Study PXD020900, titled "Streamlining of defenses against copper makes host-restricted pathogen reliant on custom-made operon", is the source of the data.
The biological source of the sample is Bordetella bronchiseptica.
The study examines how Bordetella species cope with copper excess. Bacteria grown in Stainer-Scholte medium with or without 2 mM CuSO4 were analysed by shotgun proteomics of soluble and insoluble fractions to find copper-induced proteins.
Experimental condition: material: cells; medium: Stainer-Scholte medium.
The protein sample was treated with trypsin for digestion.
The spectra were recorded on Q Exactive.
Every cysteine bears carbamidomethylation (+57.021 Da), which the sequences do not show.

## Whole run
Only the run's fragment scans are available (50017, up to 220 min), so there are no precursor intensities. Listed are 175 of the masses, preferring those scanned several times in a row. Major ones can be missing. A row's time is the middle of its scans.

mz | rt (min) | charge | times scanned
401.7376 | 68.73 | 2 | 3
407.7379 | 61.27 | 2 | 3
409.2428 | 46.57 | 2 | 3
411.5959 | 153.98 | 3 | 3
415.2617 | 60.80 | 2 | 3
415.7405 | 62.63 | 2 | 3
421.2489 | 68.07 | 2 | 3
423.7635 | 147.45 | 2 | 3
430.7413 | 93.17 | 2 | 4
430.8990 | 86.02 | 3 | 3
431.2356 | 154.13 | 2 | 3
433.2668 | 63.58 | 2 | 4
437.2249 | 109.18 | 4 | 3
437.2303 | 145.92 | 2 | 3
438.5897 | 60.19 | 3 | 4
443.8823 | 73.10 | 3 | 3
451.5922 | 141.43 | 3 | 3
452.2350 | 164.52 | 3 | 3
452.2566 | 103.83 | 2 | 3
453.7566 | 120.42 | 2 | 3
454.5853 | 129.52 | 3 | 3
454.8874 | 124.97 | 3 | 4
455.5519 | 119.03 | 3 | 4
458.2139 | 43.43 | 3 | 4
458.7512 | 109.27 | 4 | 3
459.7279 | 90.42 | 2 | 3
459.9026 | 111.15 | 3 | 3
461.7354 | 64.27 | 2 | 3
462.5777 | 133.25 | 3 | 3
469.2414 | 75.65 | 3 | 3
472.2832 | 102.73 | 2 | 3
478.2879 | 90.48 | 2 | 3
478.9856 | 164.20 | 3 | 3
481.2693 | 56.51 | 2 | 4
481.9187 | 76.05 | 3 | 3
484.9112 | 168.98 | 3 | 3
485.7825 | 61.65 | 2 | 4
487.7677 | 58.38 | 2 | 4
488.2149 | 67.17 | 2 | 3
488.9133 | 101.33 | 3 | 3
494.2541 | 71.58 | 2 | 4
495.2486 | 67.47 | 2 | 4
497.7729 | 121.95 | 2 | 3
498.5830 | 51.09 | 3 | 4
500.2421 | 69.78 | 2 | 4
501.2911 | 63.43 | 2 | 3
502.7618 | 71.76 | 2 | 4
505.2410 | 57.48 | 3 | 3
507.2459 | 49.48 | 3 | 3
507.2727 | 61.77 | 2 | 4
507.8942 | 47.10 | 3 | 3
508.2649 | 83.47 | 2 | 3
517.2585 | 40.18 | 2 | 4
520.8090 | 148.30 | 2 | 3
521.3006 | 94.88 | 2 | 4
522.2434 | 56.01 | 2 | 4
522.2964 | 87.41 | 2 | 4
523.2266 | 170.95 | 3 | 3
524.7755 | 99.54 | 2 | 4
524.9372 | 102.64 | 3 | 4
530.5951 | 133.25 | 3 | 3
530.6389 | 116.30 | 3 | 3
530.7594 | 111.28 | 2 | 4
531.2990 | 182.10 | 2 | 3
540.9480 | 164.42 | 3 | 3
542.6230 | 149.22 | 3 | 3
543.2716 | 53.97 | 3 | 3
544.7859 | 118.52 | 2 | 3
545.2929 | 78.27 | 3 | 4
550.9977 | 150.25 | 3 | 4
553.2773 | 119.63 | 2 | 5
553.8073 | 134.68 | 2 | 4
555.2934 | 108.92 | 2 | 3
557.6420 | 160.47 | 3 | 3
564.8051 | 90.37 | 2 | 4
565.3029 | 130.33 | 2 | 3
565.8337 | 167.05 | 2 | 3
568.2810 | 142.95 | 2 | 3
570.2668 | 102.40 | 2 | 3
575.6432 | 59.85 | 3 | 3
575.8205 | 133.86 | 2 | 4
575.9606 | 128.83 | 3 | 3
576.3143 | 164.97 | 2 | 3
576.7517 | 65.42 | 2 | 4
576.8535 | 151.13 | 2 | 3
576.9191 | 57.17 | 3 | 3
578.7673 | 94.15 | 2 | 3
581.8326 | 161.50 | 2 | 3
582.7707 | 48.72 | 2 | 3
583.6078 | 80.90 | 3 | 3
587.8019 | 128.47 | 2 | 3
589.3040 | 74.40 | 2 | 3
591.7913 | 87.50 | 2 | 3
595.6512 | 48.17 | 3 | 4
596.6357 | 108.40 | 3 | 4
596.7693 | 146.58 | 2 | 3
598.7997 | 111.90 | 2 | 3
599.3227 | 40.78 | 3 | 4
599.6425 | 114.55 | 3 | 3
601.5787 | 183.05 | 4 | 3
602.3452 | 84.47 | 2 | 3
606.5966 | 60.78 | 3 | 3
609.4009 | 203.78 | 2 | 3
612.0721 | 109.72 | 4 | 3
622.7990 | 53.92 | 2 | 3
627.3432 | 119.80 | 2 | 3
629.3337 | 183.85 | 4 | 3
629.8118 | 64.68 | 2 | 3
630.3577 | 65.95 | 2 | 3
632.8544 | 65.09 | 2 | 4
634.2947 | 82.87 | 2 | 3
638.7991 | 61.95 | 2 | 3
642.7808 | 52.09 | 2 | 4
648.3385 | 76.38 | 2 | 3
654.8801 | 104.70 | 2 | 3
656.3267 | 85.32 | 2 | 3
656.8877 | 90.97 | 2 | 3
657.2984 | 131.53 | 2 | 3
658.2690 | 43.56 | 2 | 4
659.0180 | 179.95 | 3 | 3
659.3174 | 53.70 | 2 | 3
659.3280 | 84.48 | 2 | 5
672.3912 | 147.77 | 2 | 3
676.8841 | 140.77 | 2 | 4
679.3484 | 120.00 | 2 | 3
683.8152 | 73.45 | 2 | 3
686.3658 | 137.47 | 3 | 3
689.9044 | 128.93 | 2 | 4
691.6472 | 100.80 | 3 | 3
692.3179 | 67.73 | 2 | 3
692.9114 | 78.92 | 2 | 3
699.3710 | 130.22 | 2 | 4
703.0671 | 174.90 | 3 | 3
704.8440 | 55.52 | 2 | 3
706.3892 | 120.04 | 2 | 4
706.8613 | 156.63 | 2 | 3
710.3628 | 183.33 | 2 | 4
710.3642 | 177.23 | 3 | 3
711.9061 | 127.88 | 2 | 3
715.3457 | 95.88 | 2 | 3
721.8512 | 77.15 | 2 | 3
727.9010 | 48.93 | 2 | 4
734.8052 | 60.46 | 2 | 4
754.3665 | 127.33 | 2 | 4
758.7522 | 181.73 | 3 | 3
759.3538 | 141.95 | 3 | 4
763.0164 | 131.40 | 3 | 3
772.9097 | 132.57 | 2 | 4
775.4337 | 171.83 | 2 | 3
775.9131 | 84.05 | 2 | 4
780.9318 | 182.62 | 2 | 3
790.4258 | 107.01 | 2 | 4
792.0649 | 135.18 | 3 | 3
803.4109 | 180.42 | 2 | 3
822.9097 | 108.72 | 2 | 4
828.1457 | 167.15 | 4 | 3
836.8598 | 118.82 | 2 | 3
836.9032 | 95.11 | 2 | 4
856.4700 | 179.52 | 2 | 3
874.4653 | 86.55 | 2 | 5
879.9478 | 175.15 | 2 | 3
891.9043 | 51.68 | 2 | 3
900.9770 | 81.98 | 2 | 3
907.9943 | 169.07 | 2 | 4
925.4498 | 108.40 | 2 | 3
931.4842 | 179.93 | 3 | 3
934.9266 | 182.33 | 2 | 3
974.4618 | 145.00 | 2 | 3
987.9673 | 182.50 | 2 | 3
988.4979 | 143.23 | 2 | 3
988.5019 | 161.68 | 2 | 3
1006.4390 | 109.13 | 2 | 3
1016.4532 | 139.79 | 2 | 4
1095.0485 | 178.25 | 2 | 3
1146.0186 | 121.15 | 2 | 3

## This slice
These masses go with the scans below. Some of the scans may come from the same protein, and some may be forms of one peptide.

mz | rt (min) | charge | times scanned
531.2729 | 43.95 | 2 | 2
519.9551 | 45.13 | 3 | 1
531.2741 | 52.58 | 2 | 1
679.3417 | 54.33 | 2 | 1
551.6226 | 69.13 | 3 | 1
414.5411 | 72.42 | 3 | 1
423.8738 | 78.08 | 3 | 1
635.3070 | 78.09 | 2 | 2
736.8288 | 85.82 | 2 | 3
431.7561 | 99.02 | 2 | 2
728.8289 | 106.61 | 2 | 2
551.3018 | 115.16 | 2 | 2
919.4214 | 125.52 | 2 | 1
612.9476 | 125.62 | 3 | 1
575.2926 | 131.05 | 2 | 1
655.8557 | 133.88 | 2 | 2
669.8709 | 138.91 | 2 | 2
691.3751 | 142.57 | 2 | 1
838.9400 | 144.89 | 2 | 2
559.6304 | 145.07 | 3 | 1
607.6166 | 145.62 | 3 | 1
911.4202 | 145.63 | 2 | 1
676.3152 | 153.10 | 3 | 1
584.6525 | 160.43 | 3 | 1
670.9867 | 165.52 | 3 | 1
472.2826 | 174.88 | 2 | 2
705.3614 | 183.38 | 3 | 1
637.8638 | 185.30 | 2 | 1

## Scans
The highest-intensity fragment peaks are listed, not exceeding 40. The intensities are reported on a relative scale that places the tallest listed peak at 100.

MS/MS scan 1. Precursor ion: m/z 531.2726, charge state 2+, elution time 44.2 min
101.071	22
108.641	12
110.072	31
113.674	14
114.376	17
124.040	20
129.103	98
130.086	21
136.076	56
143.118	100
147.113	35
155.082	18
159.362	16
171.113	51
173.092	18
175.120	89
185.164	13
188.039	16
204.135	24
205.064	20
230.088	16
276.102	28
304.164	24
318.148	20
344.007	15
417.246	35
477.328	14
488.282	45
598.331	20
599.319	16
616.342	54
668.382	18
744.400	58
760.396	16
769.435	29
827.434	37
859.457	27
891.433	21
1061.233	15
Best candidate: AVM[+15.9949]QQAIER
Conf.: almost certain, 99%
Protein: Malate/L-lactate dehydrogenase (L490_4348, A0ABR4RLL8)
Peak assignments: 101.071 = imm. Q, 143.118 = a2, 171.113 = b2, 175.120 = y1, 276.102 = internal-M[+15.9949]Q, 304.164 = y2, 318.148 = b3, 417.246 = y3, 488.282 = y4, 598.331 = y5-H2O, 599.319 = y5-NH3, 616.342 = y5, 744.400 = y6, 827.434 = y7-CH4SO, 891.433 = y7

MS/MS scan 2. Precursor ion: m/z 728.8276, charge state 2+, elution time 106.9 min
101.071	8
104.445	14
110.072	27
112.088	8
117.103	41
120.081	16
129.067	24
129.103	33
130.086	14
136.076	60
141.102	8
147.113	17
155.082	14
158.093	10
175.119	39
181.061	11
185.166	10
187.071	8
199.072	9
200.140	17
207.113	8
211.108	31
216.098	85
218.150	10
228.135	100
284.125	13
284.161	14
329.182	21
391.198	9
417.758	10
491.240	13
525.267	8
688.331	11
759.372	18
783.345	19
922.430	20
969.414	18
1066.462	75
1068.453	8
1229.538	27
Best candidate: VQYPGEYEAMNR
Conf.: almost certain, 99%
Protein: Malate/L-lactate dehydrogenase (L490_4348, A0ABR4RLL8)
Peak assignments: 101.071 = imm. Q, 112.088 = imm. R-NH3, 136.076 = imm. Y, 155.082 = internal-PG, 158.093 = y1-NH3, 175.119 = y1, 187.071 = internal-GE, 200.140 = a2, 211.108 = b2-NH3, 228.135 = b2, 284.125 = internal-PGE, 391.198 = b3, 491.240 = y4, 783.345 = y6, 969.414 = y8, 1066.462 = y9

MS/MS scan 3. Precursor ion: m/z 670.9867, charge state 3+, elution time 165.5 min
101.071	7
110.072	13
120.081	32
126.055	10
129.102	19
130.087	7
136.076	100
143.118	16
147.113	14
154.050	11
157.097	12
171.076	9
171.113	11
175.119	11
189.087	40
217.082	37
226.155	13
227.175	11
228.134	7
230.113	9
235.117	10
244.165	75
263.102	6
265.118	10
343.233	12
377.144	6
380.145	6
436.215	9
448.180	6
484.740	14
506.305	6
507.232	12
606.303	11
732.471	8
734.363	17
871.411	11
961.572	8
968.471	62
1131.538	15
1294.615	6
Best candidate: VGLGGFDAYYPHQVSGGMR
Conf.: almost certain, 99%
Protein: ABC transporter, ATP-binding protein (L490_2850, A0ABR4RBS6)
Peak assignments: 101.071 = imm. Q, 110.072 = imm. H, 120.081 = imm. F, 129.102 = a2, 136.076 = imm. Y, 143.118 = internal-GL-CO, 157.097 = b2, 171.113 = internal-GL, 175.119 = y1, 228.134 = internal-QV, 235.117 = internal-PH, 263.102 = internal-FD, 377.144 = internal-GGFD, 436.215 = y8 2+, 484.740 = y9 2+, 507.232 = y5, 606.303 = y6, 734.363 = y7, 871.411 = y8, 968.471 = y9, 1131.538 = y10, 1294.615 = y11

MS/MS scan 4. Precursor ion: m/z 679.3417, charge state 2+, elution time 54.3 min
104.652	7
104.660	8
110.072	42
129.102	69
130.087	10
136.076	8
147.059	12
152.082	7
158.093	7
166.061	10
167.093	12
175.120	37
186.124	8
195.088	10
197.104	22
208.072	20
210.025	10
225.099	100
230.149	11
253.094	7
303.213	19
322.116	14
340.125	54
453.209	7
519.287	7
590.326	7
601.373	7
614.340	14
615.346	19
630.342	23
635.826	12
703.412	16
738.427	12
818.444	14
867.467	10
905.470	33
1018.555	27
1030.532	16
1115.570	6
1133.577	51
Best candidate: SHDLSDLASEKR
Conf.: almost certain, 99%
Protein: ABC transporter, ATP-binding protein (L490_2850, A0ABR4RBS6)
Peak assignments: 110.072 = imm. H, 158.093 = y1-NH3, 175.120 = y1, 197.104 = a2, 225.099 = b2, 253.094 = internal-HD, 303.213 = y2, 322.116 = b3-H2O, 340.125 = b3, 453.209 = b4, 519.287 = y4, 590.326 = y5, 635.826 = y11 2+, 703.412 = y6, 818.444 = y7, 905.470 = y8, 1018.555 = y9, 1115.570 = y10-H2O, 1133.577 = y10

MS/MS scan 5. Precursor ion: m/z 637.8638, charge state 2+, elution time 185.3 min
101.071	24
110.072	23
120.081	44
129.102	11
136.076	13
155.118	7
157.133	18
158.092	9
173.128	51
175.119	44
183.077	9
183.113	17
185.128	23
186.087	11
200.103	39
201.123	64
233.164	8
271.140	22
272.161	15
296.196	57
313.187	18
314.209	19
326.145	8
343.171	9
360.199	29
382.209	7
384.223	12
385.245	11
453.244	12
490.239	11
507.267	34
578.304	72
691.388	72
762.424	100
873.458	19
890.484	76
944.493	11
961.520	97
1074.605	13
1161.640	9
Best candidate: LSIAQAIAFGQR
Conf.: almost certain, 99%
Protein: Malate/L-lactate dehydrogenase (L490_4348, A0ABR4RLL8)
Peak assignments: 101.071 = imm. Q, 120.081 = imm. F, 157.133 = internal-IA-CO, 158.092 = y1-NH3, 173.128 = a2, 175.119 = y1, 183.113 = b2-H2O, 185.128 = internal-IA, 186.087 = internal-GQ, 200.103 = internal-AQ, 201.123 = b2, 271.140 = internal-AQA, 272.161 = internal-SIA, 296.196 = b3-H2O, 313.187 = internal-IAQ, 314.209 = b3, 343.171 = y3-NH3, 360.199 = y3, 384.223 = internal-IAQA, 385.245 = b4, 490.239 = y4-NH3, 507.267 = y4, 578.304 = y5, 691.388 = y6, 762.424 = y7, 873.458 = y8-NH3, 890.484 = y8, 944.493 = y9-NH3, 961.520 = y9, 1074.605 = y10, 1161.640 = y11

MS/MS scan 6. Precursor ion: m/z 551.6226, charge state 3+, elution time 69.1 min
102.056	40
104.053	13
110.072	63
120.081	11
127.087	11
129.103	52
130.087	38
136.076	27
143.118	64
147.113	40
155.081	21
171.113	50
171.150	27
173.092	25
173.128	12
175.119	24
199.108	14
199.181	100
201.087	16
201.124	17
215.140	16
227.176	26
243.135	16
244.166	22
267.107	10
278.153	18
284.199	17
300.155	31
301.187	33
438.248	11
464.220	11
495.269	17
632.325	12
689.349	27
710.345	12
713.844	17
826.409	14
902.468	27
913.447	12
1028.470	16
Best candidate: LLGIEVDSHGHGHGPK
Conf.: almost certain, 99%
Protein: ABC transporter, ATP-binding protein (L490_2850, A0ABR4RBS6)
Peak assignments: 102.056 = imm. E, 110.072 = imm. H, 127.087 = internal-GP-CO, 129.103 = y1-H2O, 130.087 = y1-NH3, 143.118 = internal-LG-CO, 147.113 = y1, 155.081 = internal-GP, 171.113 = internal-LG, 199.181 = a2, 215.140 = internal-IE-CO, 227.176 = b2, 243.135 = internal-IE, 244.166 = y2, 284.199 = b3, 300.155 = internal-GIE, 301.187 = y3, 438.248 = y4, 495.269 = y5, 632.325 = y6, 689.349 = y7, 713.844 = y14 2+, 826.409 = y8, 913.447 = y9, 1028.470 = y10

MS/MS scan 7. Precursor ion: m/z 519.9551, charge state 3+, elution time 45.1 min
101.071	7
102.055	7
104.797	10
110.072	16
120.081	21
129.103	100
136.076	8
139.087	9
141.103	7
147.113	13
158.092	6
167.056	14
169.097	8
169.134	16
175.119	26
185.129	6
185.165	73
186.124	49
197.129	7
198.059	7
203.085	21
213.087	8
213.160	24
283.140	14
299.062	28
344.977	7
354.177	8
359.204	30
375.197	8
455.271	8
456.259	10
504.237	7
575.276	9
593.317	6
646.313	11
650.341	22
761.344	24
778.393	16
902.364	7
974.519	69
Best candidate: VLADGKPVQGPHPSR
Conf.: almost certain, 99%
Protein: ABC transporter, ATP-binding protein (L490_2850, A0ABR4RBS6)
Peak assignments: 101.071 = imm. Q, 110.072 = imm. H, 158.092 = y1-NH3, 175.119 = y1, 185.165 = a2, 213.160 = b2, 283.140 = internal-QGP, 359.204 = y3, 593.317 = y5, 650.341 = y6, 778.393 = y7, 974.519 = y9
Another precursor seems to contribute: M[+15.9949]MDAAEAER/2 at m/z 520.21, with 375.197 = y3, 575.276 = y5, 646.313 = y6, 761.344 = y7

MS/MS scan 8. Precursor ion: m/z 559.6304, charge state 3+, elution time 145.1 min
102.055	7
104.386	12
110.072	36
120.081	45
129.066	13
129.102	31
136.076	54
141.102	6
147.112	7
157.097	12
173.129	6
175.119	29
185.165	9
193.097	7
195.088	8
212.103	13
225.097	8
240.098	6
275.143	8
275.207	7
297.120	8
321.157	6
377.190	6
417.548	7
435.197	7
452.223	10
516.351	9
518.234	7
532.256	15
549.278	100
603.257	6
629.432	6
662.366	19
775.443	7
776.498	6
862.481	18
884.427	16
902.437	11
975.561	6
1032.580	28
Best candidate: VGYTSHGLSILPNYR
Conf.: almost certain, 99%
Protein: Malate/L-lactate dehydrogenase (L490_4348, A0ABR4RLL8)
Peak assignments: 110.072 = imm. H, 129.102 = a2, 136.076 = imm. Y, 157.097 = b2, 175.119 = y1, 195.088 = internal-HG, 212.103 = internal-PN, 225.097 = internal-SH, 275.143 = y4 2+, 321.157 = y2-NH3, 435.197 = y3-NH3, 452.223 = y3, 532.256 = y4-NH3, 549.278 = y4, 662.366 = y5, 775.443 = y6, 862.481 = y7, 884.427 = b9-H2O, 902.437 = b9, 975.561 = y8, 1032.580 = y9

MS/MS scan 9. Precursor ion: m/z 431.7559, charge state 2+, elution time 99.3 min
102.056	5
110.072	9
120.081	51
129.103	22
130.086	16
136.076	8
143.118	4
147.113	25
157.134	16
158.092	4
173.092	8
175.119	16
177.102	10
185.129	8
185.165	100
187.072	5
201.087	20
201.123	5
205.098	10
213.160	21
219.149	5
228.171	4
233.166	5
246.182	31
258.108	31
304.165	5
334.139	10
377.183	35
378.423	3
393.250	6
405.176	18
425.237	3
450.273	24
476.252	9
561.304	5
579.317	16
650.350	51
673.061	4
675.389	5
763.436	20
Best candidate: VLAEGFVK
Conf.: almost certain, 99%
Protein: Malate/L-lactate dehydrogenase (L490_4348, A0ABR4RLL8)
Peak assignments: 102.056 = imm. E, 120.081 = imm. F, 129.103 = y1-H2O, 130.086 = y1-NH3, 147.113 = y1, 157.134 = internal-LA-CO, 173.092 = internal-AE-CO, 177.102 = internal-GF-CO, 185.129 = internal-LA, 185.165 = a2, 187.072 = internal-EG, 201.087 = internal-AE, 205.098 = internal-GF, 213.160 = b2, 228.171 = y2-H2O, 246.182 = y2, 258.108 = internal-AEG, 304.165 = internal-GFV, 334.139 = internal-EGF, 393.250 = y3, 405.176 = internal-AEGF, 450.273 = y4, 561.304 = y5-H2O, 579.317 = y5, 650.350 = y6, 763.436 = y7

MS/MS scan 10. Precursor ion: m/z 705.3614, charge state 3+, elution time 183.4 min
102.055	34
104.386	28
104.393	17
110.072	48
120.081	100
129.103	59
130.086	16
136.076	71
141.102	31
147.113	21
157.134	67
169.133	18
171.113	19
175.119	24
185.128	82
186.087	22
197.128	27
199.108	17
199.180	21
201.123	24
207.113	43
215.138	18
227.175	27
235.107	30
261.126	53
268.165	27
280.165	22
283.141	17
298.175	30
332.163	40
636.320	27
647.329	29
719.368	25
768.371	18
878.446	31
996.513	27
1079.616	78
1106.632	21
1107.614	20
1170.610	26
Best candidate: ARHAEAIEFEGAIWDSLAK
Conf.: highly likely, 90%
Protein: Malate/L-lactate dehydrogenase (L490_4348, A0ABR4RLL8)
Peak assignments: 102.055 = imm. E, 110.072 = imm. H, 120.081 = imm. F, 129.103 = y1-H2O, 130.086 = y1-NH3, 147.113 = y1, 201.123 = y2-NH3, 283.141 = b5 2+, 636.320 = b6, 719.368 = y6, 878.446 = b8

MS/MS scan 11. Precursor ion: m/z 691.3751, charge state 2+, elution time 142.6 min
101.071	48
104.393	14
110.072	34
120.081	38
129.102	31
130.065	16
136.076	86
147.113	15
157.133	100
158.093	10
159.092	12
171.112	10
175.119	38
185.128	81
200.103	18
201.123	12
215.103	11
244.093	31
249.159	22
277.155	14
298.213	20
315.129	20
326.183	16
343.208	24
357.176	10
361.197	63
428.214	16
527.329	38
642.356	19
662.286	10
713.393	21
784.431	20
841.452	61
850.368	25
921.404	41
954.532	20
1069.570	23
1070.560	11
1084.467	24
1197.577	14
Best candidate: LAQDLGAADALPRA
Conf.: almost certain, 99%
Protein: Malate/L-lactate dehydrogenase (L490_4348, A0ABR4RLL8)
Peak assignments: 101.071 = imm. Q, 157.133 = a2, 185.128 = b2, 200.103 = internal-GAA, 315.129 = internal-AQD, 326.183 = y3-NH3, 343.208 = y3, 357.176 = internal-QDL, 428.214 = b4, 527.329 = y5, 642.356 = y6, 713.393 = y7, 784.431 = y8, 841.452 = y9, 954.532 = y10, 1069.570 = y11
Another precursor seems to contribute: AILYASTGEDWR/2 at m/z 691.34, with 175.119 = y1, 298.213 = b3, 361.197 = y2, 662.286 = y5, 850.368 = y7, 921.404 = y8, 1084.467 = y9

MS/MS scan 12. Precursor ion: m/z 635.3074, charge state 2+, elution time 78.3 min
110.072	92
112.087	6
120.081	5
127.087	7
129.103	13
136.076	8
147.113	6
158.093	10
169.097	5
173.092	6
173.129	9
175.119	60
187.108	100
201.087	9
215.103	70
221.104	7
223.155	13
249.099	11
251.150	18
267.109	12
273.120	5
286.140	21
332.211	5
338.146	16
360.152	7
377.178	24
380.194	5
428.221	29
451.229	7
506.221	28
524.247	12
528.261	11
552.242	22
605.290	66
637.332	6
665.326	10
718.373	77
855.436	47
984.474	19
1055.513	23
Best candidate: DVAEHLVESDR
Conf.: almost certain, 99%
Protein: Malate/L-lactate dehydrogenase (L490_4348, A0ABR4RLL8)
Peak assignments: 110.072 = imm. H, 112.087 = imm. R-NH3, 158.093 = y1-NH3, 173.092 = internal-AE-CO, 175.119 = y1, 187.108 = a2, 201.087 = internal-AE, 215.103 = b2, 223.155 = internal-HL-CO, 249.099 = internal-EH-H2O, 251.150 = internal-HL, 267.109 = internal-EH, 273.120 = y2-NH3, 286.140 = b3, 338.146 = internal-AEH, 360.152 = y3-NH3, 377.178 = y3, 380.194 = internal-EHL, 428.221 = y7 2+, 451.229 = internal-AEHL, 506.221 = y4, 524.247 = a5, 528.261 = y9 2+, 552.242 = b5, 605.290 = y5, 637.332 = a6, 665.326 = b6, 718.373 = y6, 855.436 = y7, 984.474 = y8, 1055.513 = y9

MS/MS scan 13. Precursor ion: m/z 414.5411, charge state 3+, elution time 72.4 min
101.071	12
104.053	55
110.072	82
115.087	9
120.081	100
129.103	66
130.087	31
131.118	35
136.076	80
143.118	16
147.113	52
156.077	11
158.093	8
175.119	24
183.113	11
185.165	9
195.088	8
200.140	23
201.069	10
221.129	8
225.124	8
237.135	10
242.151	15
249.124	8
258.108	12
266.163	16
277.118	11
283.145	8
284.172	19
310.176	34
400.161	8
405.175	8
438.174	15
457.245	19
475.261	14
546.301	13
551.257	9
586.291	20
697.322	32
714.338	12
Best candidate: MNLTFDHVHK
Conf.: about even, 60%
Protein: ABC transporter, ATP-binding protein (L490_2850, A0ABR4RBS6), if the peptide is right
Peak assignments: 104.053 = imm. M, 110.072 = imm. H, 120.081 = imm. F, 129.103 = y1-H2O, 130.087 = y1-NH3, 147.113 = y1, 266.163 = y2-H2O, 284.172 = y2, 400.161 = internal-FDH

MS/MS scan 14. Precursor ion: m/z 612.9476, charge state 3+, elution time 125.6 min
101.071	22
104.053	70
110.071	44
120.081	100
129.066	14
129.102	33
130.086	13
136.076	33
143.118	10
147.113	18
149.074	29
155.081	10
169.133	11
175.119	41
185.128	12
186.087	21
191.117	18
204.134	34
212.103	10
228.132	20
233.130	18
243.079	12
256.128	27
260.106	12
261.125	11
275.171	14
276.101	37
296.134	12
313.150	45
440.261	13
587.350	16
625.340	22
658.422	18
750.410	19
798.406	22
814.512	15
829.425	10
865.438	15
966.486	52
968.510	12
Best candidate: GAM[+15.9949]LAFDGDNGFGQHVGK
Conf.: highly likely, 90%
Protein: Malate/L-lactate dehydrogenase (L490_4348, A0ABR4RLL8)
Peak assignments: 101.071 = a2, 104.053 = imm. M, 110.071 = imm. H, 120.081 = imm. F, 129.066 = b2, 129.102 = y1-H2O, 130.086 = y1-NH3, 147.113 = y1, 185.128 = internal-LA, 186.087 = internal-GQ, 204.134 = y2, 212.103 = b3-CH4SO, 233.130 = internal-M[+15.9949]L-CO, 261.125 = internal-M[+15.9949]L, 276.101 = b3, 440.261 = y4, 625.340 = y6, 829.425 = y8
Another precursor seems to contribute: MQTDYAELVR/2 at m/z 613.30, with 175.119 = y1, 260.106 = b2, 587.350 = y5, 750.410 = y6, 865.438 = y7, 966.486 = y8

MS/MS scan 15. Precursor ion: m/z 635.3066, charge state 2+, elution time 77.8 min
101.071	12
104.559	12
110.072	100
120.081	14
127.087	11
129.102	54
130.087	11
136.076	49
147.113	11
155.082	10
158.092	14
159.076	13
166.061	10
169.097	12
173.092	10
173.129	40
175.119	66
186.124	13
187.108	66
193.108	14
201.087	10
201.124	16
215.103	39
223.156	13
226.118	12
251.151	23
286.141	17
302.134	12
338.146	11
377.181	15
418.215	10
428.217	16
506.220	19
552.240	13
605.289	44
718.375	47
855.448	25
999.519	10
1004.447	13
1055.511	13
The same precursor as scan 12. The peaks in common include scan 12's b5, y1, y3, y4, y5, y6, y7 2+ and y9.
Best candidate: DVAEHLVESDR
Conf.: almost certain, 99%
Protein: Malate/L-lactate dehydrogenase (L490_4348, A0ABR4RLL8)
Peak assignments: 110.072 = imm. H, 158.092 = y1-NH3, 173.092 = internal-AE-CO, 175.119 = y1, 187.108 = a2, 201.087 = internal-AE, 215.103 = b2, 223.156 = internal-HL-CO, 251.151 = internal-HL, 286.141 = b3, 338.146 = internal-AEH, 377.181 = y3, 428.217 = y7 2+, 506.220 = y4, 552.240 = b5, 605.289 = y5, 718.375 = y6, 1055.511 = y9

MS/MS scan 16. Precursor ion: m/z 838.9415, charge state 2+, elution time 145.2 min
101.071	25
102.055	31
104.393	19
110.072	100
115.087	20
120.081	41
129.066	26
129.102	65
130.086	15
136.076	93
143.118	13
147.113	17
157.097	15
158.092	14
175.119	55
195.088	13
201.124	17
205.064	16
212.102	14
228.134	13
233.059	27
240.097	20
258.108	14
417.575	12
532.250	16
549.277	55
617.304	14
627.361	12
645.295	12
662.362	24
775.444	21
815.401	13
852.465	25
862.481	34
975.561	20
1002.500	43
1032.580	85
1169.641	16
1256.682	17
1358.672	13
The same neutral mass as scan 8, in a different charge state and at about the same time. Shared peaks include scan 8's b2, y1, y4, y5, y6, y7, y8 and y9.
Best candidate: VGYTSHGLSILPNYR
Conf.: almost certain, 99%
Protein: Malate/L-lactate dehydrogenase (L490_4348, A0ABR4RLL8)
Peak assignments: 110.072 = imm. H, 129.102 = a2, 136.076 = imm. Y, 157.097 = b2, 158.092 = y1-NH3, 175.119 = y1, 195.088 = internal-HG, 201.124 = internal-LS, 212.102 = internal-PN, 532.250 = y4-NH3, 549.277 = y4, 617.304 = a6, 645.295 = b6, 662.362 = y5, 775.444 = y6, 815.401 = b8, 862.481 = y7, 975.561 = y8, 1032.580 = y9, 1169.641 = y10, 1256.682 = y11

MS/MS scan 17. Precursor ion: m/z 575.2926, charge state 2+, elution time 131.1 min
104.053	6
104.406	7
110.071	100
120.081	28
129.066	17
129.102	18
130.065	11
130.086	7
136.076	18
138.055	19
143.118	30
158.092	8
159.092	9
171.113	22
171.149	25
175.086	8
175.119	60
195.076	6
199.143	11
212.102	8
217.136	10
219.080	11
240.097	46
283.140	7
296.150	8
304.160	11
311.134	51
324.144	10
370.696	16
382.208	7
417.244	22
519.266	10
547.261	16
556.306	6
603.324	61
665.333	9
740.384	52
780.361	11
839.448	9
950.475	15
Best candidate: [-17.0265]-QQAVHWLER
Conf.: almost certain, 99%
Protein: ABC transporter, ATP-binding protein (L490_2850, A0ABR4RBS6)
Peak assignments: 110.071 = imm. H, 143.118 = internal-AV-CO, 158.092 = y1-NH3, 159.092 = imm. W, 171.113 = internal-AV, 175.119 = y1, 212.102 = a2, 240.097 = b2, 283.140 = a3, 296.150 = internal-HW-CO, 304.160 = y2, 311.134 = b3, 324.144 = internal-HW, 370.696 = y5 2+, 417.244 = y3, 519.266 = a5, 547.261 = b5, 603.324 = y4, 740.384 = y5, 839.448 = y6

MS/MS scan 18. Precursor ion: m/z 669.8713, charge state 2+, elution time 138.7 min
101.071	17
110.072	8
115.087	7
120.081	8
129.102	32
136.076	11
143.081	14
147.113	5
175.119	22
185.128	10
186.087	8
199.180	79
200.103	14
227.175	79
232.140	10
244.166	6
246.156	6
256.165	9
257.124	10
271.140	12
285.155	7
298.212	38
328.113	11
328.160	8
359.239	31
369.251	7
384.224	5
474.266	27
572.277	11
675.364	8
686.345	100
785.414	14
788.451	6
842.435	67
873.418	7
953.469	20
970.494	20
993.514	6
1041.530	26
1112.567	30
Best candidate: LLAAQGVPDDIAR
Conf.: almost certain, 99%
Protein: Malate/L-lactate dehydrogenase (L490_4348, A0ABR4RLL8)
Peak assignments: 101.071 = imm. Q, 115.087 = internal-AA-CO, 143.081 = internal-AA, 175.119 = y1, 185.128 = internal-LA, 186.087 = internal-QG, 199.180 = a2, 200.103 = internal-AQ, 227.175 = b2, 246.156 = y2, 256.165 = internal-LAA, 257.124 = internal-AQG, 271.140 = internal-AAQ, 285.155 = internal-QGV, 298.212 = b3, 328.113 = internal-PDD, 328.160 = internal-AAQG, 359.239 = y3, 369.251 = b4, 384.224 = internal-LAAQ, 474.266 = y4, 686.345 = y6, 785.414 = y7, 842.435 = y8, 953.469 = y9-NH3, 970.494 = y9, 1041.530 = y10, 1112.567 = y11

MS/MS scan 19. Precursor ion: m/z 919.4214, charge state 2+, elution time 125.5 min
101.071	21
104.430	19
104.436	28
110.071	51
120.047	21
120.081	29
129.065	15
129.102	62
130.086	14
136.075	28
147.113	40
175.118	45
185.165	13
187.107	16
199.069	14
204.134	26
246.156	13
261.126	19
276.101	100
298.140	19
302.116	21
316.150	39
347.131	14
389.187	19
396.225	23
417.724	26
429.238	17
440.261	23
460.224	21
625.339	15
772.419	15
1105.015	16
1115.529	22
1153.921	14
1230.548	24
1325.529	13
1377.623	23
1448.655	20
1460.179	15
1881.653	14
Best candidate: GAM[+15.9949]LAFDGDNGFGQHVGK as its M+1 isotope
Conf.: almost certain, 99%
Protein: Malate/L-lactate dehydrogenase (L490_4348, A0ABR4RLL8)
Peak assignments: 101.071 = a2, 110.071 = imm. H, 120.081 = imm. F, 129.065 = b2, 129.102 = y1-H2O, 130.086 = y1-NH3, 147.113 = y1, 187.107 = y2-NH3, 204.134 = y2, 261.126 = internal-M[+15.9949]L, 276.101 = b3, 389.187 = b4, 396.225 = b5-CH4SO, 440.261 = y4, 460.224 = b5, 625.339 = y6, 772.419 = y7, 1115.529 = y11, 1230.548 = y12, 1377.623 = y13, 1448.655 = y14

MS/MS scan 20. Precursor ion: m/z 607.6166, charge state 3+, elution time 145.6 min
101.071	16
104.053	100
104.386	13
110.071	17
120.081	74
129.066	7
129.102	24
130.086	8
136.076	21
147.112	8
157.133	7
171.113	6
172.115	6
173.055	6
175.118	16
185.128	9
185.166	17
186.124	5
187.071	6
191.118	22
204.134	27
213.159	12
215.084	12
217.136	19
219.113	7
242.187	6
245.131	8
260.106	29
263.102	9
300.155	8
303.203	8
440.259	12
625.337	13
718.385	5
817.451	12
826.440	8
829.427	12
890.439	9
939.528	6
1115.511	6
Against scan 14, this peptide measures about 15.99 Da lighter. The peaks in common include that scan's b2, y1, y2, y4, y6 and y8. Moved by the same mass: that scan's b3 to 260.106.
Best candidate: GAMLAFDGDNGFGQHVGK
Conf.: almost certain, 99%
Protein: Malate/L-lactate dehydrogenase (L490_4348, A0ABR4RLL8)
Peak assignments: 101.071 = a2, 104.053 = imm. M, 110.071 = imm. H, 120.081 = imm. F, 129.066 = b2, 129.102 = y1-H2O, 130.086 = y1-NH3, 147.112 = y1, 157.133 = internal-LA-CO, 173.055 = internal-DG, 185.128 = internal-LA, 186.124 = y2-H2O, 191.118 = internal-AF-CO, 204.134 = y2, 217.136 = internal-ML-CO, 219.113 = internal-AF, 245.131 = internal-ML, 260.106 = b3, 263.102 = internal-FD, 303.203 = y3, 440.259 = y4, 625.337 = y6, 829.427 = y8, 1115.511 = y11

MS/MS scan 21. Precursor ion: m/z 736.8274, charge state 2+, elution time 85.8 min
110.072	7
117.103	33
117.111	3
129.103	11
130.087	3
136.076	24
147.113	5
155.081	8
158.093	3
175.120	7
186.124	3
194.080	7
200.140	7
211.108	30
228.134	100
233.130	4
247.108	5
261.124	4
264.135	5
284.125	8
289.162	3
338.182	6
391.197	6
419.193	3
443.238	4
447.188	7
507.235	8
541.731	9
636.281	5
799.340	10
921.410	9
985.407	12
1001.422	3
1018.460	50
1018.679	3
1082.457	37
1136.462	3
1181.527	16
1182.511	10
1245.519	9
Compared with scan 2, the neutral mass is about 16.00 Da heavier. Shared peaks include scan 2's b2, b3 and y1. Shifted by that mass: scan 2's y4 to 507.235, y6 to 799.340, y8 to 985.407, y9 to 1082.457.
Best candidate: VQYPGEYEAM[+15.9949]NR
Conf.: almost certain, 99%
Protein: Malate/L-lactate dehydrogenase (L490_4348, A0ABR4RLL8)
Peak assignments: 136.076 = imm. Y, 155.081 = internal-PG, 158.093 = y1-NH3, 175.120 = y1, 200.140 = a2, 211.108 = b2-NH3, 228.134 = b2, 233.130 = internal-YP-CO, 261.124 = internal-YP, 284.125 = internal-PGE, 289.162 = y2, 391.197 = b3, 443.238 = y4-CH4SO, 447.188 = internal-YPGE, 507.235 = y4, 541.731 = y9 2+, 636.281 = y5, 799.340 = y6, 921.410 = y8-CH4SO, 985.407 = y8, 1018.460 = y9-CH4SO, 1082.457 = y9, 1181.527 = y10-CH4SO, 1245.519 = y10

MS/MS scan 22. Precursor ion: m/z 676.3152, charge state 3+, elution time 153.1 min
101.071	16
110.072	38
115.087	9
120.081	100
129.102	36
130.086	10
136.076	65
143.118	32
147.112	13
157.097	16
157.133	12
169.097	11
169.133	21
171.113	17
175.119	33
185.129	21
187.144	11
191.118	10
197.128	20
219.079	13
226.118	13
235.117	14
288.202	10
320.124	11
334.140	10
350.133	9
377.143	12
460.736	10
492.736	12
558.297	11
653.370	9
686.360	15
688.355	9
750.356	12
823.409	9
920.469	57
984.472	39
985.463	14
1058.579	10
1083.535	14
Relative to scan 3, the neutral mass is about 15.99 Da heavier. Recurring here: that scan's b2 and y1. Shifted by that mass, divided by the ion's charge: scan 3's y7 to 750.356, y9 to 984.472, y9 2+ to 492.736.
Best candidate: VGLGGFDAYYPHQVSGGM[+15.9949]R
Conf.: about even, 60%
Protein: ABC transporter, ATP-binding protein (L490_2850, A0ABR4RBS6), if the peptide is right
Peak assignments: 101.071 = imm. Q, 110.072 = imm. H, 120.081 = imm. F, 129.102 = a2, 136.076 = imm. Y, 143.118 = internal-GL-CO, 157.097 = b2, 171.113 = internal-GL, 175.119 = y1, 235.117 = internal-PH, 320.124 = internal-GFD, 334.140 = internal-FDA, 350.133 = internal-DAY, 377.143 = internal-GGFD, 460.736 = y9-CH4SO 2+, 492.736 = y9 2+, 558.297 = y6-CH4SO, 686.360 = y7-CH4SO, 750.356 = y7, 920.469 = y9-CH4SO, 984.472 = y9, 1083.535 = y10-CH4SO

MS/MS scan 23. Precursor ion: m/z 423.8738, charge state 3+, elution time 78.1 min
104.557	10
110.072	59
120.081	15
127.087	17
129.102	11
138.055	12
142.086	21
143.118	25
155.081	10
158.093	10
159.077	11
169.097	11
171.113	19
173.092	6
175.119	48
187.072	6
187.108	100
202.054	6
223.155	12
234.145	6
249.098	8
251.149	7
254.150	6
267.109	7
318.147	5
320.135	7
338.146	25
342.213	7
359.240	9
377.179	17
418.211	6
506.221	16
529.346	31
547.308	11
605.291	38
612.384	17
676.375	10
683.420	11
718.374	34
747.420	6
Same neutral mass as scan 12, at another charge and at about the same time. Shared peaks include that scan's y1, y3, y4, y5 and y6.
Best candidate: DVAEHLVESDR
Conf.: almost certain, 99%
Protein: Malate/L-lactate dehydrogenase (L490_4348, A0ABR4RLL8)
Peak assignments: 110.072 = imm. H, 143.118 = internal-VA-CO, 158.093 = y1-NH3, 171.113 = internal-VA, 175.119 = y1, 187.108 = a2, 223.155 = internal-HL-CO, 249.098 = internal-EH-H2O, 251.149 = internal-HL, 267.109 = internal-EH, 320.135 = internal-AEH-H2O, 338.146 = internal-AEH, 377.179 = y3, 506.221 = y4, 605.291 = y5, 718.374 = y6

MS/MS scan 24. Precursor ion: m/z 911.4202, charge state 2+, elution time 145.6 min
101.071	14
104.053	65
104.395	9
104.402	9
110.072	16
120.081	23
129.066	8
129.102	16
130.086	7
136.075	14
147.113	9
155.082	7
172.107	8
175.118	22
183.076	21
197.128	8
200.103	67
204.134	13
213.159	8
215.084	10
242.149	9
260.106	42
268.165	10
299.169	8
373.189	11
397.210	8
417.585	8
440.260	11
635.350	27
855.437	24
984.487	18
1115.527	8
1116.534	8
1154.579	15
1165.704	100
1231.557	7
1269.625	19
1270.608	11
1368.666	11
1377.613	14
Best candidate: GAMLAFDGDNGFGQHVGK as its M+1 isotope
Conf.: highly likely, 90%
Protein: Malate/L-lactate dehydrogenase (L490_4348, A0ABR4RLL8)
Peak assignments: 101.071 = a2, 104.053 = imm. M, 110.072 = imm. H, 120.081 = imm. F, 129.066 = b2, 129.102 = y1-H2O, 130.086 = y1-NH3, 147.113 = y1, 204.134 = y2, 260.106 = b3, 373.189 = b4, 440.260 = y4, 1115.527 = y11, 1116.534 = y11 isotope, 1377.613 = y13

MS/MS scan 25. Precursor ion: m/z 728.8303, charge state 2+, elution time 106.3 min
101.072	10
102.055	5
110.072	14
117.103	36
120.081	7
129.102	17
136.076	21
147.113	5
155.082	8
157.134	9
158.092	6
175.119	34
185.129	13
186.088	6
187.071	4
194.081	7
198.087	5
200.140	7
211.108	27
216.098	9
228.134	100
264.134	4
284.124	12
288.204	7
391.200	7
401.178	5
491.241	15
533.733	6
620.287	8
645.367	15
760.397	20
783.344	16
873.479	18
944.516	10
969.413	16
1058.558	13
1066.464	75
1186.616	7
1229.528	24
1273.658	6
The same precursor as scan 2. The peaks in common include scan 2's b2, b3, y1, y4, y6, y8 and y9.
Best candidate: VQYPGEYEAMNR
Conf.: almost certain, 99%
Protein: Malate/L-lactate dehydrogenase (L490_4348, A0ABR4RLL8)
Peak assignments: 101.072 = imm. Q, 102.055 = imm. E, 136.076 = imm. Y, 155.082 = internal-PG, 158.092 = y1-NH3, 175.119 = y1, 187.071 = internal-GE, 200.140 = a2, 211.108 = b2-NH3, 228.134 = b2, 284.124 = internal-PGE, 391.200 = b3, 491.241 = y4, 533.733 = y9 2+, 620.287 = y5, 783.344 = y6, 969.413 = y8, 1066.464 = y9, 1229.528 = y10

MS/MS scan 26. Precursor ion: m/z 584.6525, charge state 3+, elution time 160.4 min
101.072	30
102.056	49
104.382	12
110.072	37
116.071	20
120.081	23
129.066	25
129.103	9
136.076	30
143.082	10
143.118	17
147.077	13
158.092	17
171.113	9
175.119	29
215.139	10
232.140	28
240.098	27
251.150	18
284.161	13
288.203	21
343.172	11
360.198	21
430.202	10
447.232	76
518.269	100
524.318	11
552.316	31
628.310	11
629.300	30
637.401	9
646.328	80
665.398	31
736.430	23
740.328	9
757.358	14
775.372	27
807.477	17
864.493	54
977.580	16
Best candidate: STLLHLAAGLEQASQGR
Conf.: almost certain, 99%
Protein: ABC transporter, ATP-binding protein (L490_2850, A0ABR4RBS6)
Peak assignments: 101.072 = imm. Q, 102.056 = imm. E, 110.072 = imm. H, 129.066 = internal-AG, 143.082 = internal-AA, 143.118 = internal-GL-CO, 158.092 = y1-NH3, 171.113 = internal-GL, 175.119 = y1, 215.139 = internal-TL, 232.140 = y2, 251.150 = internal-LH, 284.161 = b3-H2O, 343.172 = y3-NH3, 360.198 = y3, 430.202 = y4-NH3, 447.232 = y4, 518.269 = y5, 524.318 = a5, 552.316 = b5, 628.310 = y6-H2O, 629.300 = y6-NH3, 637.401 = a6, 646.328 = y6, 665.398 = b6, 736.430 = b7, 757.358 = y7-H2O, 775.372 = y7, 807.477 = b8, 864.493 = b9, 977.580 = b10

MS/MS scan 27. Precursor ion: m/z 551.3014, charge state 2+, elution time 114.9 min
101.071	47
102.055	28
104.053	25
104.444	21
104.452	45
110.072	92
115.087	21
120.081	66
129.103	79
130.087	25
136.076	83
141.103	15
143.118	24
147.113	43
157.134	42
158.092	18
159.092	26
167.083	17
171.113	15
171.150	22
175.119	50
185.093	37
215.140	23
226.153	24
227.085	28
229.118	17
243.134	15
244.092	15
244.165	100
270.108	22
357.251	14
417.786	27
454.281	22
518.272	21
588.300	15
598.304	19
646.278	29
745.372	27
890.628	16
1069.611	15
Best candidate: no reliable match

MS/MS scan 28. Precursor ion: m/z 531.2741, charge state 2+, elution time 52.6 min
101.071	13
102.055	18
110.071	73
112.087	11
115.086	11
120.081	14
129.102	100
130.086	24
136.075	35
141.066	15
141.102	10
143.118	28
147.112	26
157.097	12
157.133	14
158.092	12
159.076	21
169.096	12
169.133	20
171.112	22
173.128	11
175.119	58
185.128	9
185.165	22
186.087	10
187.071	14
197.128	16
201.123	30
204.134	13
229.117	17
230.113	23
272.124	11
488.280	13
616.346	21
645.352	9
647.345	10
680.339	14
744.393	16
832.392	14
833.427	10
The same precursor as scan 1, but 8 min later. Recurring here: scan 1's b2, y1, y4, y5 and y6.
Best candidate: AVM[+15.9949]QQAIER
Conf.: almost certain, 99%
Protein: Malate/L-lactate dehydrogenase (L490_4348, A0ABR4RLL8)
Peak assignments: 101.071 = imm. Q, 102.055 = imm. E, 112.087 = imm. R-NH3, 143.118 = a2, 158.092 = y1-NH3, 171.112 = b2, 175.119 = y1, 488.280 = y4, 616.346 = y5, 744.393 = y6

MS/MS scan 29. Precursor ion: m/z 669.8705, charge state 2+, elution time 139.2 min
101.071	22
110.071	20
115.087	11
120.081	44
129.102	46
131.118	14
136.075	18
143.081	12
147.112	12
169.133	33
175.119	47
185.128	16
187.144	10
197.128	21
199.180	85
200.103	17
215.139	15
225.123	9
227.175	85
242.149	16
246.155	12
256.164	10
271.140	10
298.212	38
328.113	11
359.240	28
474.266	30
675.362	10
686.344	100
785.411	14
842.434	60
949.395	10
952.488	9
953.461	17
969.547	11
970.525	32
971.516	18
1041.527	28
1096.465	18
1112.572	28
The same precursor as scan 18. The peaks in common include scan 18's y2, y3, y4, y6, y7, y8, y10 and y11.
Best candidate: LLAAQGVPDDIAR
Conf.: almost certain, 99%
Protein: Malate/L-lactate dehydrogenase (L490_4348, A0ABR4RLL8)
Peak assignments: 101.071 = imm. Q, 115.087 = internal-AA-CO, 143.081 = internal-AA, 169.133 = internal-VP-CO, 175.119 = y1, 185.128 = internal-LA, 197.128 = internal-VP, 199.180 = a2, 200.103 = internal-AQ, 227.175 = b2, 246.155 = y2, 256.164 = internal-LAA, 271.140 = internal-AAQ, 298.212 = b3, 328.113 = internal-PDD, 359.240 = y3, 474.266 = y4, 686.344 = y6, 785.411 = y7, 842.434 = y8, 952.488 = y9-H2O, 953.461 = y9-NH3, 1041.527 = y10, 1112.572 = y11

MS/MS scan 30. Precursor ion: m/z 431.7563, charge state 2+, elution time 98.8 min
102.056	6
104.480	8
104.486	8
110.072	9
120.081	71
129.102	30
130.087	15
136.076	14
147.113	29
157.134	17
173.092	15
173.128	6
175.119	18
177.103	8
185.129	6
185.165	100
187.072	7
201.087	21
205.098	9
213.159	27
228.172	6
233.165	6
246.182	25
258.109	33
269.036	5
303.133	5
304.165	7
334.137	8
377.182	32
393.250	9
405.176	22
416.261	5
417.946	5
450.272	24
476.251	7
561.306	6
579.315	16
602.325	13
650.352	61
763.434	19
Same precursor as scan 9. Recurring here: scan 9's b2, y1, y2, y3, y4, y5, y6 and y7.
Best candidate: VLAEGFVK
Conf.: almost certain, 99%
Protein: Malate/L-lactate dehydrogenase (L490_4348, A0ABR4RLL8)
Peak assignments: 102.056 = imm. E, 120.081 = imm. F, 129.102 = y1-H2O, 130.087 = y1-NH3, 147.113 = y1, 157.134 = internal-LA-CO, 173.092 = internal-AE-CO, 177.103 = internal-GF-CO, 185.129 = internal-LA, 185.165 = a2, 187.072 = internal-EG, 201.087 = internal-AE, 205.098 = internal-GF, 213.159 = b2, 228.172 = y2-H2O, 246.182 = y2, 258.109 = internal-AEG, 304.165 = internal-GFV, 334.137 = internal-EGF, 393.250 = y3, 405.176 = internal-AEGF, 450.272 = y4, 561.306 = y5-H2O, 579.315 = y5, 650.352 = y6, 763.434 = y7

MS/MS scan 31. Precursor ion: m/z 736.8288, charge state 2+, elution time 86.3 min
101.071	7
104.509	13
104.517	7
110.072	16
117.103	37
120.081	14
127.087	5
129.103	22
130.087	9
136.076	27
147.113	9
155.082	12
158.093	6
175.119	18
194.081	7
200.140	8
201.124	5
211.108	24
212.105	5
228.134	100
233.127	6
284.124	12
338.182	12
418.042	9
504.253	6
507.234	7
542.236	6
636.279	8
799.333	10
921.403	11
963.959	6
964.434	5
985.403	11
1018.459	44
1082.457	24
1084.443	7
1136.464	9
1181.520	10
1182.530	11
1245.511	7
The same precursor as scan 21. The peaks in common include scan 21's b2, y1, y4, y5, y6, y8, y9 and y10.
Best candidate: VQYPGEYEAM[+15.9949]NR
Conf.: almost certain, 99%
Protein: Malate/L-lactate dehydrogenase (L490_4348, A0ABR4RLL8)
Peak assignments: 101.071 = imm. Q, 127.087 = internal-PG-CO, 136.076 = imm. Y, 155.082 = internal-PG, 158.093 = y1-NH3, 175.119 = y1, 200.140 = a2, 211.108 = b2-NH3, 228.134 = b2, 284.124 = internal-PGE, 507.234 = y4, 636.279 = y5, 799.333 = y6, 921.403 = y8-CH4SO, 985.403 = y8, 1018.459 = y9-CH4SO, 1082.457 = y9, 1181.520 = y10-CH4SO, 1182.530 = y10-CH4SO isotope, 1245.511 = y10

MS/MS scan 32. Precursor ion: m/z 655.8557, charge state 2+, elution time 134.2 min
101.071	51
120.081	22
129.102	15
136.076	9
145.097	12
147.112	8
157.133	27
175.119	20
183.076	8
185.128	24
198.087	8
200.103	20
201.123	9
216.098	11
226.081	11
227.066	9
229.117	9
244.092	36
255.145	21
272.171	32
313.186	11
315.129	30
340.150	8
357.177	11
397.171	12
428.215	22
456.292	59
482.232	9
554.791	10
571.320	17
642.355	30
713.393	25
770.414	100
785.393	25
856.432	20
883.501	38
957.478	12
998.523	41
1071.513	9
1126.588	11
Against scan 11, this peptide measures about 71.04 Da lighter. The peaks in common include scan 11's b2 and b4. Shifted by that mass: scan 11's y3 to 272.171 (y2 here), y5 to 456.292 (y4 here), y6 to 571.320 (y5 here), y7 to 642.355 (y6 here), y8 to 713.393 (y7 here).
Best candidate: LAQDLGAADALPR
Conf.: almost certain, 99%
Protein: Malate/L-lactate dehydrogenase (L490_4348, A0ABR4RLL8)
Peak assignments: 101.071 = imm. Q, 157.133 = a2, 175.119 = y1, 185.128 = b2, 200.103 = internal-AQ, 201.123 = internal-DL-CO, 216.098 = internal-QD-CO, 229.117 = internal-DL, 244.092 = internal-QD, 255.145 = y2-NH3, 272.171 = y2, 313.186 = b3, 315.129 = internal-AQD, 357.177 = internal-QDL, 428.215 = b4, 456.292 = y4, 554.791 = y11-H2O 2+, 571.320 = y5, 642.355 = y6, 713.393 = y7, 770.414 = y8, 883.501 = y9, 998.523 = y10, 1126.588 = y11
Another precursor seems to contribute: AGLNTAGFVSGYR/2 at m/z 656.83, with 482.232 = y4, 785.393 = y7, 856.432 = y8, 957.478 = y9

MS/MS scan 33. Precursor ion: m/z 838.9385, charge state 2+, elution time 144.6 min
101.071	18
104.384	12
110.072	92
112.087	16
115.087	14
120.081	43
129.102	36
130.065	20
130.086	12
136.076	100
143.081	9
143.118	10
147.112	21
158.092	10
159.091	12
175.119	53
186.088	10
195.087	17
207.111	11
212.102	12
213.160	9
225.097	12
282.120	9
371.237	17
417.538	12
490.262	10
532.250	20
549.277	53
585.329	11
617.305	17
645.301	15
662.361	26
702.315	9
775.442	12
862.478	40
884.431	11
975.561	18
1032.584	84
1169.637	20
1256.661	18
Same precursor as scan 16. Shared peaks include scan 16's y4, y5, y6, y7, y8, y9, y10 and y11.
Best candidate: VGYTSHGLSILPNYR
Conf.: almost certain, 99%
Protein: Malate/L-lactate dehydrogenase (L490_4348, A0ABR4RLL8)
Peak assignments: 110.072 = imm. H, 112.087 = imm. R-NH3, 129.102 = a2, 136.076 = imm. Y, 158.092 = y1-NH3, 175.119 = y1, 195.087 = internal-HG, 212.102 = internal-PN, 225.097 = internal-SH, 282.120 = internal-SHG, 532.250 = y4-NH3, 549.277 = y4, 585.329 = y10 2+, 617.305 = a6, 645.301 = b6, 662.361 = y5, 702.315 = b7, 775.442 = y6, 862.478 = y7, 884.431 = b9-H2O, 975.561 = y8, 1032.584 = y9, 1169.637 = y10, 1256.661 = y11

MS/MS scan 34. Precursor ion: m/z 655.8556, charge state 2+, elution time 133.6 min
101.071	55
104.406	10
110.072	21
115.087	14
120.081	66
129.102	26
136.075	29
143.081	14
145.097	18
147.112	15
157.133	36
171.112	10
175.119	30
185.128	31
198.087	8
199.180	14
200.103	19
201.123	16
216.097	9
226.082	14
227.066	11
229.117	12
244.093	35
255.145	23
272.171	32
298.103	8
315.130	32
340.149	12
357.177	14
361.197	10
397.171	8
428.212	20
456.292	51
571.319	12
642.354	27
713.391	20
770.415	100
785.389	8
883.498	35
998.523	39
Same precursor as scan 32. The peaks in common include scan 32's y2, y4, y5, y6, y7, y8, y9 and y10.
Best candidate: LAQDLGAADALPR
Conf.: almost certain, 99%
Protein: Malate/L-lactate dehydrogenase (L490_4348, A0ABR4RLL8)
Peak assignments: 101.071 = imm. Q, 115.087 = internal-AA-CO, 143.081 = internal-AA, 157.133 = a2, 171.112 = internal-LG, 175.119 = y1, 185.128 = b2, 200.103 = internal-AQ, 201.123 = internal-DL-CO, 216.097 = internal-QD-CO, 229.117 = internal-DL, 244.093 = internal-QD, 255.145 = y2-NH3, 272.171 = y2, 315.130 = internal-AQD, 357.177 = internal-QDL, 428.212 = b4, 456.292 = y4, 571.319 = y5, 642.354 = y6, 713.391 = y7, 770.415 = y8, 883.498 = y9, 998.523 = y10

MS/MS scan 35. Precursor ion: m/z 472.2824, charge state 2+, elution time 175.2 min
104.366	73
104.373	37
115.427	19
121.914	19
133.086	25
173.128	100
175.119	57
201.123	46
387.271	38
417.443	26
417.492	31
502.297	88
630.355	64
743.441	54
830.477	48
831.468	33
Best candidate: LSLQDVLR
Conf.: almost certain, 99%
Protein: ABC transporter, ATP-binding protein (L490_2850, A0ABR4RBS6)
Peak assignments: 173.128 = a2, 175.119 = y1, 201.123 = b2, 387.271 = y3, 502.297 = y4, 630.355 = y5, 743.441 = y6, 830.477 = y7

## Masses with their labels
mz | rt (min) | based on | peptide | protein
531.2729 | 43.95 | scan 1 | AVM[+15.9949]QQAIER | Malate/L-lactate dehydrogenase (A0ABR4RLL8)
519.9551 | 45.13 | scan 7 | VLADGKPVQGPHPSR | ABC transporter, ATP-binding protein (A0ABR4RBS6)
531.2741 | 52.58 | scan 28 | AVM[+15.9949]QQAIER | Malate/L-lactate dehydrogenase (A0ABR4RLL8)
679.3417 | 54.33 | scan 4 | SHDLSDLASEKR | ABC transporter, ATP-binding protein (A0ABR4RBS6)
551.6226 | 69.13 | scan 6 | LLGIEVDSHGHGHGPK | ABC transporter, ATP-binding protein (A0ABR4RBS6)
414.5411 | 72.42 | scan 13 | MNLTFDHVHK (uncertain) | ABC transporter, ATP-binding protein (A0ABR4RBS6), if the peptide is right
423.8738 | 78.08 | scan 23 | DVAEHLVESDR | Malate/L-lactate dehydrogenase (A0ABR4RLL8)
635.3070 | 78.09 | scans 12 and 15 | DVAEHLVESDR | Malate/L-lactate dehydrogenase (A0ABR4RLL8)
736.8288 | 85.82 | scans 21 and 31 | VQYPGEYEAM[+15.9949]NR | Malate/L-lactate dehydrogenase (A0ABR4RLL8)
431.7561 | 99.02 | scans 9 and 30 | VLAEGFVK | Malate/L-lactate dehydrogenase (A0ABR4RLL8)
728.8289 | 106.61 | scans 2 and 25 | VQYPGEYEAMNR | Malate/L-lactate dehydrogenase (A0ABR4RLL8)
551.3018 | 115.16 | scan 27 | unassigned | -
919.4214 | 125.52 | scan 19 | GAM[+15.9949]LAFDGDNGFGQHVGK as its M+1 isotope | Malate/L-lactate dehydrogenase (A0ABR4RLL8)
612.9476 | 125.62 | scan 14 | GAM[+15.9949]LAFDGDNGFGQHVGK | Malate/L-lactate dehydrogenase (A0ABR4RLL8)
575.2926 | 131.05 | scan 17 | [-17.0265]-QQAVHWLER | ABC transporter, ATP-binding protein (A0ABR4RBS6)
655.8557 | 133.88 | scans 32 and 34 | LAQDLGAADALPR | Malate/L-lactate dehydrogenase (A0ABR4RLL8)
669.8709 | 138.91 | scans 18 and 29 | LLAAQGVPDDIAR | Malate/L-lactate dehydrogenase (A0ABR4RLL8)
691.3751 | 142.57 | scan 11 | LAQDLGAADALPRA | Malate/L-lactate dehydrogenase (A0ABR4RLL8)
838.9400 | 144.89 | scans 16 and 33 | VGYTSHGLSILPNYR | Malate/L-lactate dehydrogenase (A0ABR4RLL8)
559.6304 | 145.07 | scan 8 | VGYTSHGLSILPNYR | Malate/L-lactate dehydrogenase (A0ABR4RLL8)
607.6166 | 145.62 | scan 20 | GAMLAFDGDNGFGQHVGK | Malate/L-lactate dehydrogenase (A0ABR4RLL8)
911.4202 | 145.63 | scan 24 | GAMLAFDGDNGFGQHVGK as its M+1 isotope | Malate/L-lactate dehydrogenase (A0ABR4RLL8)
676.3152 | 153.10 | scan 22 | VGLGGFDAYYPHQVSGGM[+15.9949]R (uncertain) | ABC transporter, ATP-binding protein (A0ABR4RBS6), if the peptide is right
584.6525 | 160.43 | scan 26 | STLLHLAAGLEQASQGR | ABC transporter, ATP-binding protein (A0ABR4RBS6)
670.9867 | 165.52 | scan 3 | VGLGGFDAYYPHQVSGGMR | ABC transporter, ATP-binding protein (A0ABR4RBS6)
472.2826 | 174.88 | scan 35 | LSLQDVLR | ABC transporter, ATP-binding protein (A0ABR4RBS6)
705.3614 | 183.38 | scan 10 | ARHAEAIEFEGAIWDSLAK | Malate/L-lactate dehydrogenase (A0ABR4RLL8)
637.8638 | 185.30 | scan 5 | LSIAQAIAFGQR | Malate/L-lactate dehydrogenase (A0ABR4RLL8)

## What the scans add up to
- Scans 1, 2, 5, 8, 9, 10, 11, 12, 14, 15, 16, 18, 19, 20, 21, 23, 24, 25, 28, 29, 30, 31, 32, 33 and 34: 11 peptides of Malate/L-lactate dehydrogenase (L490_4348, A0ABR4RLL8). These scans cover residues 3-53, 55-62, 74-100 and 307-351 of its 351 residues.
- Scans 3, 4, 6, 7, 17, 26 and 35: 7 peptides of ABC transporter, ATP-binding protein (L490_2850, A0ABR4RBS6). These scans cover residues 42-73, 108-135, 166-173, 222-233 and 238-253 of its 258 residues. Scans 13 and 22 may belong here too.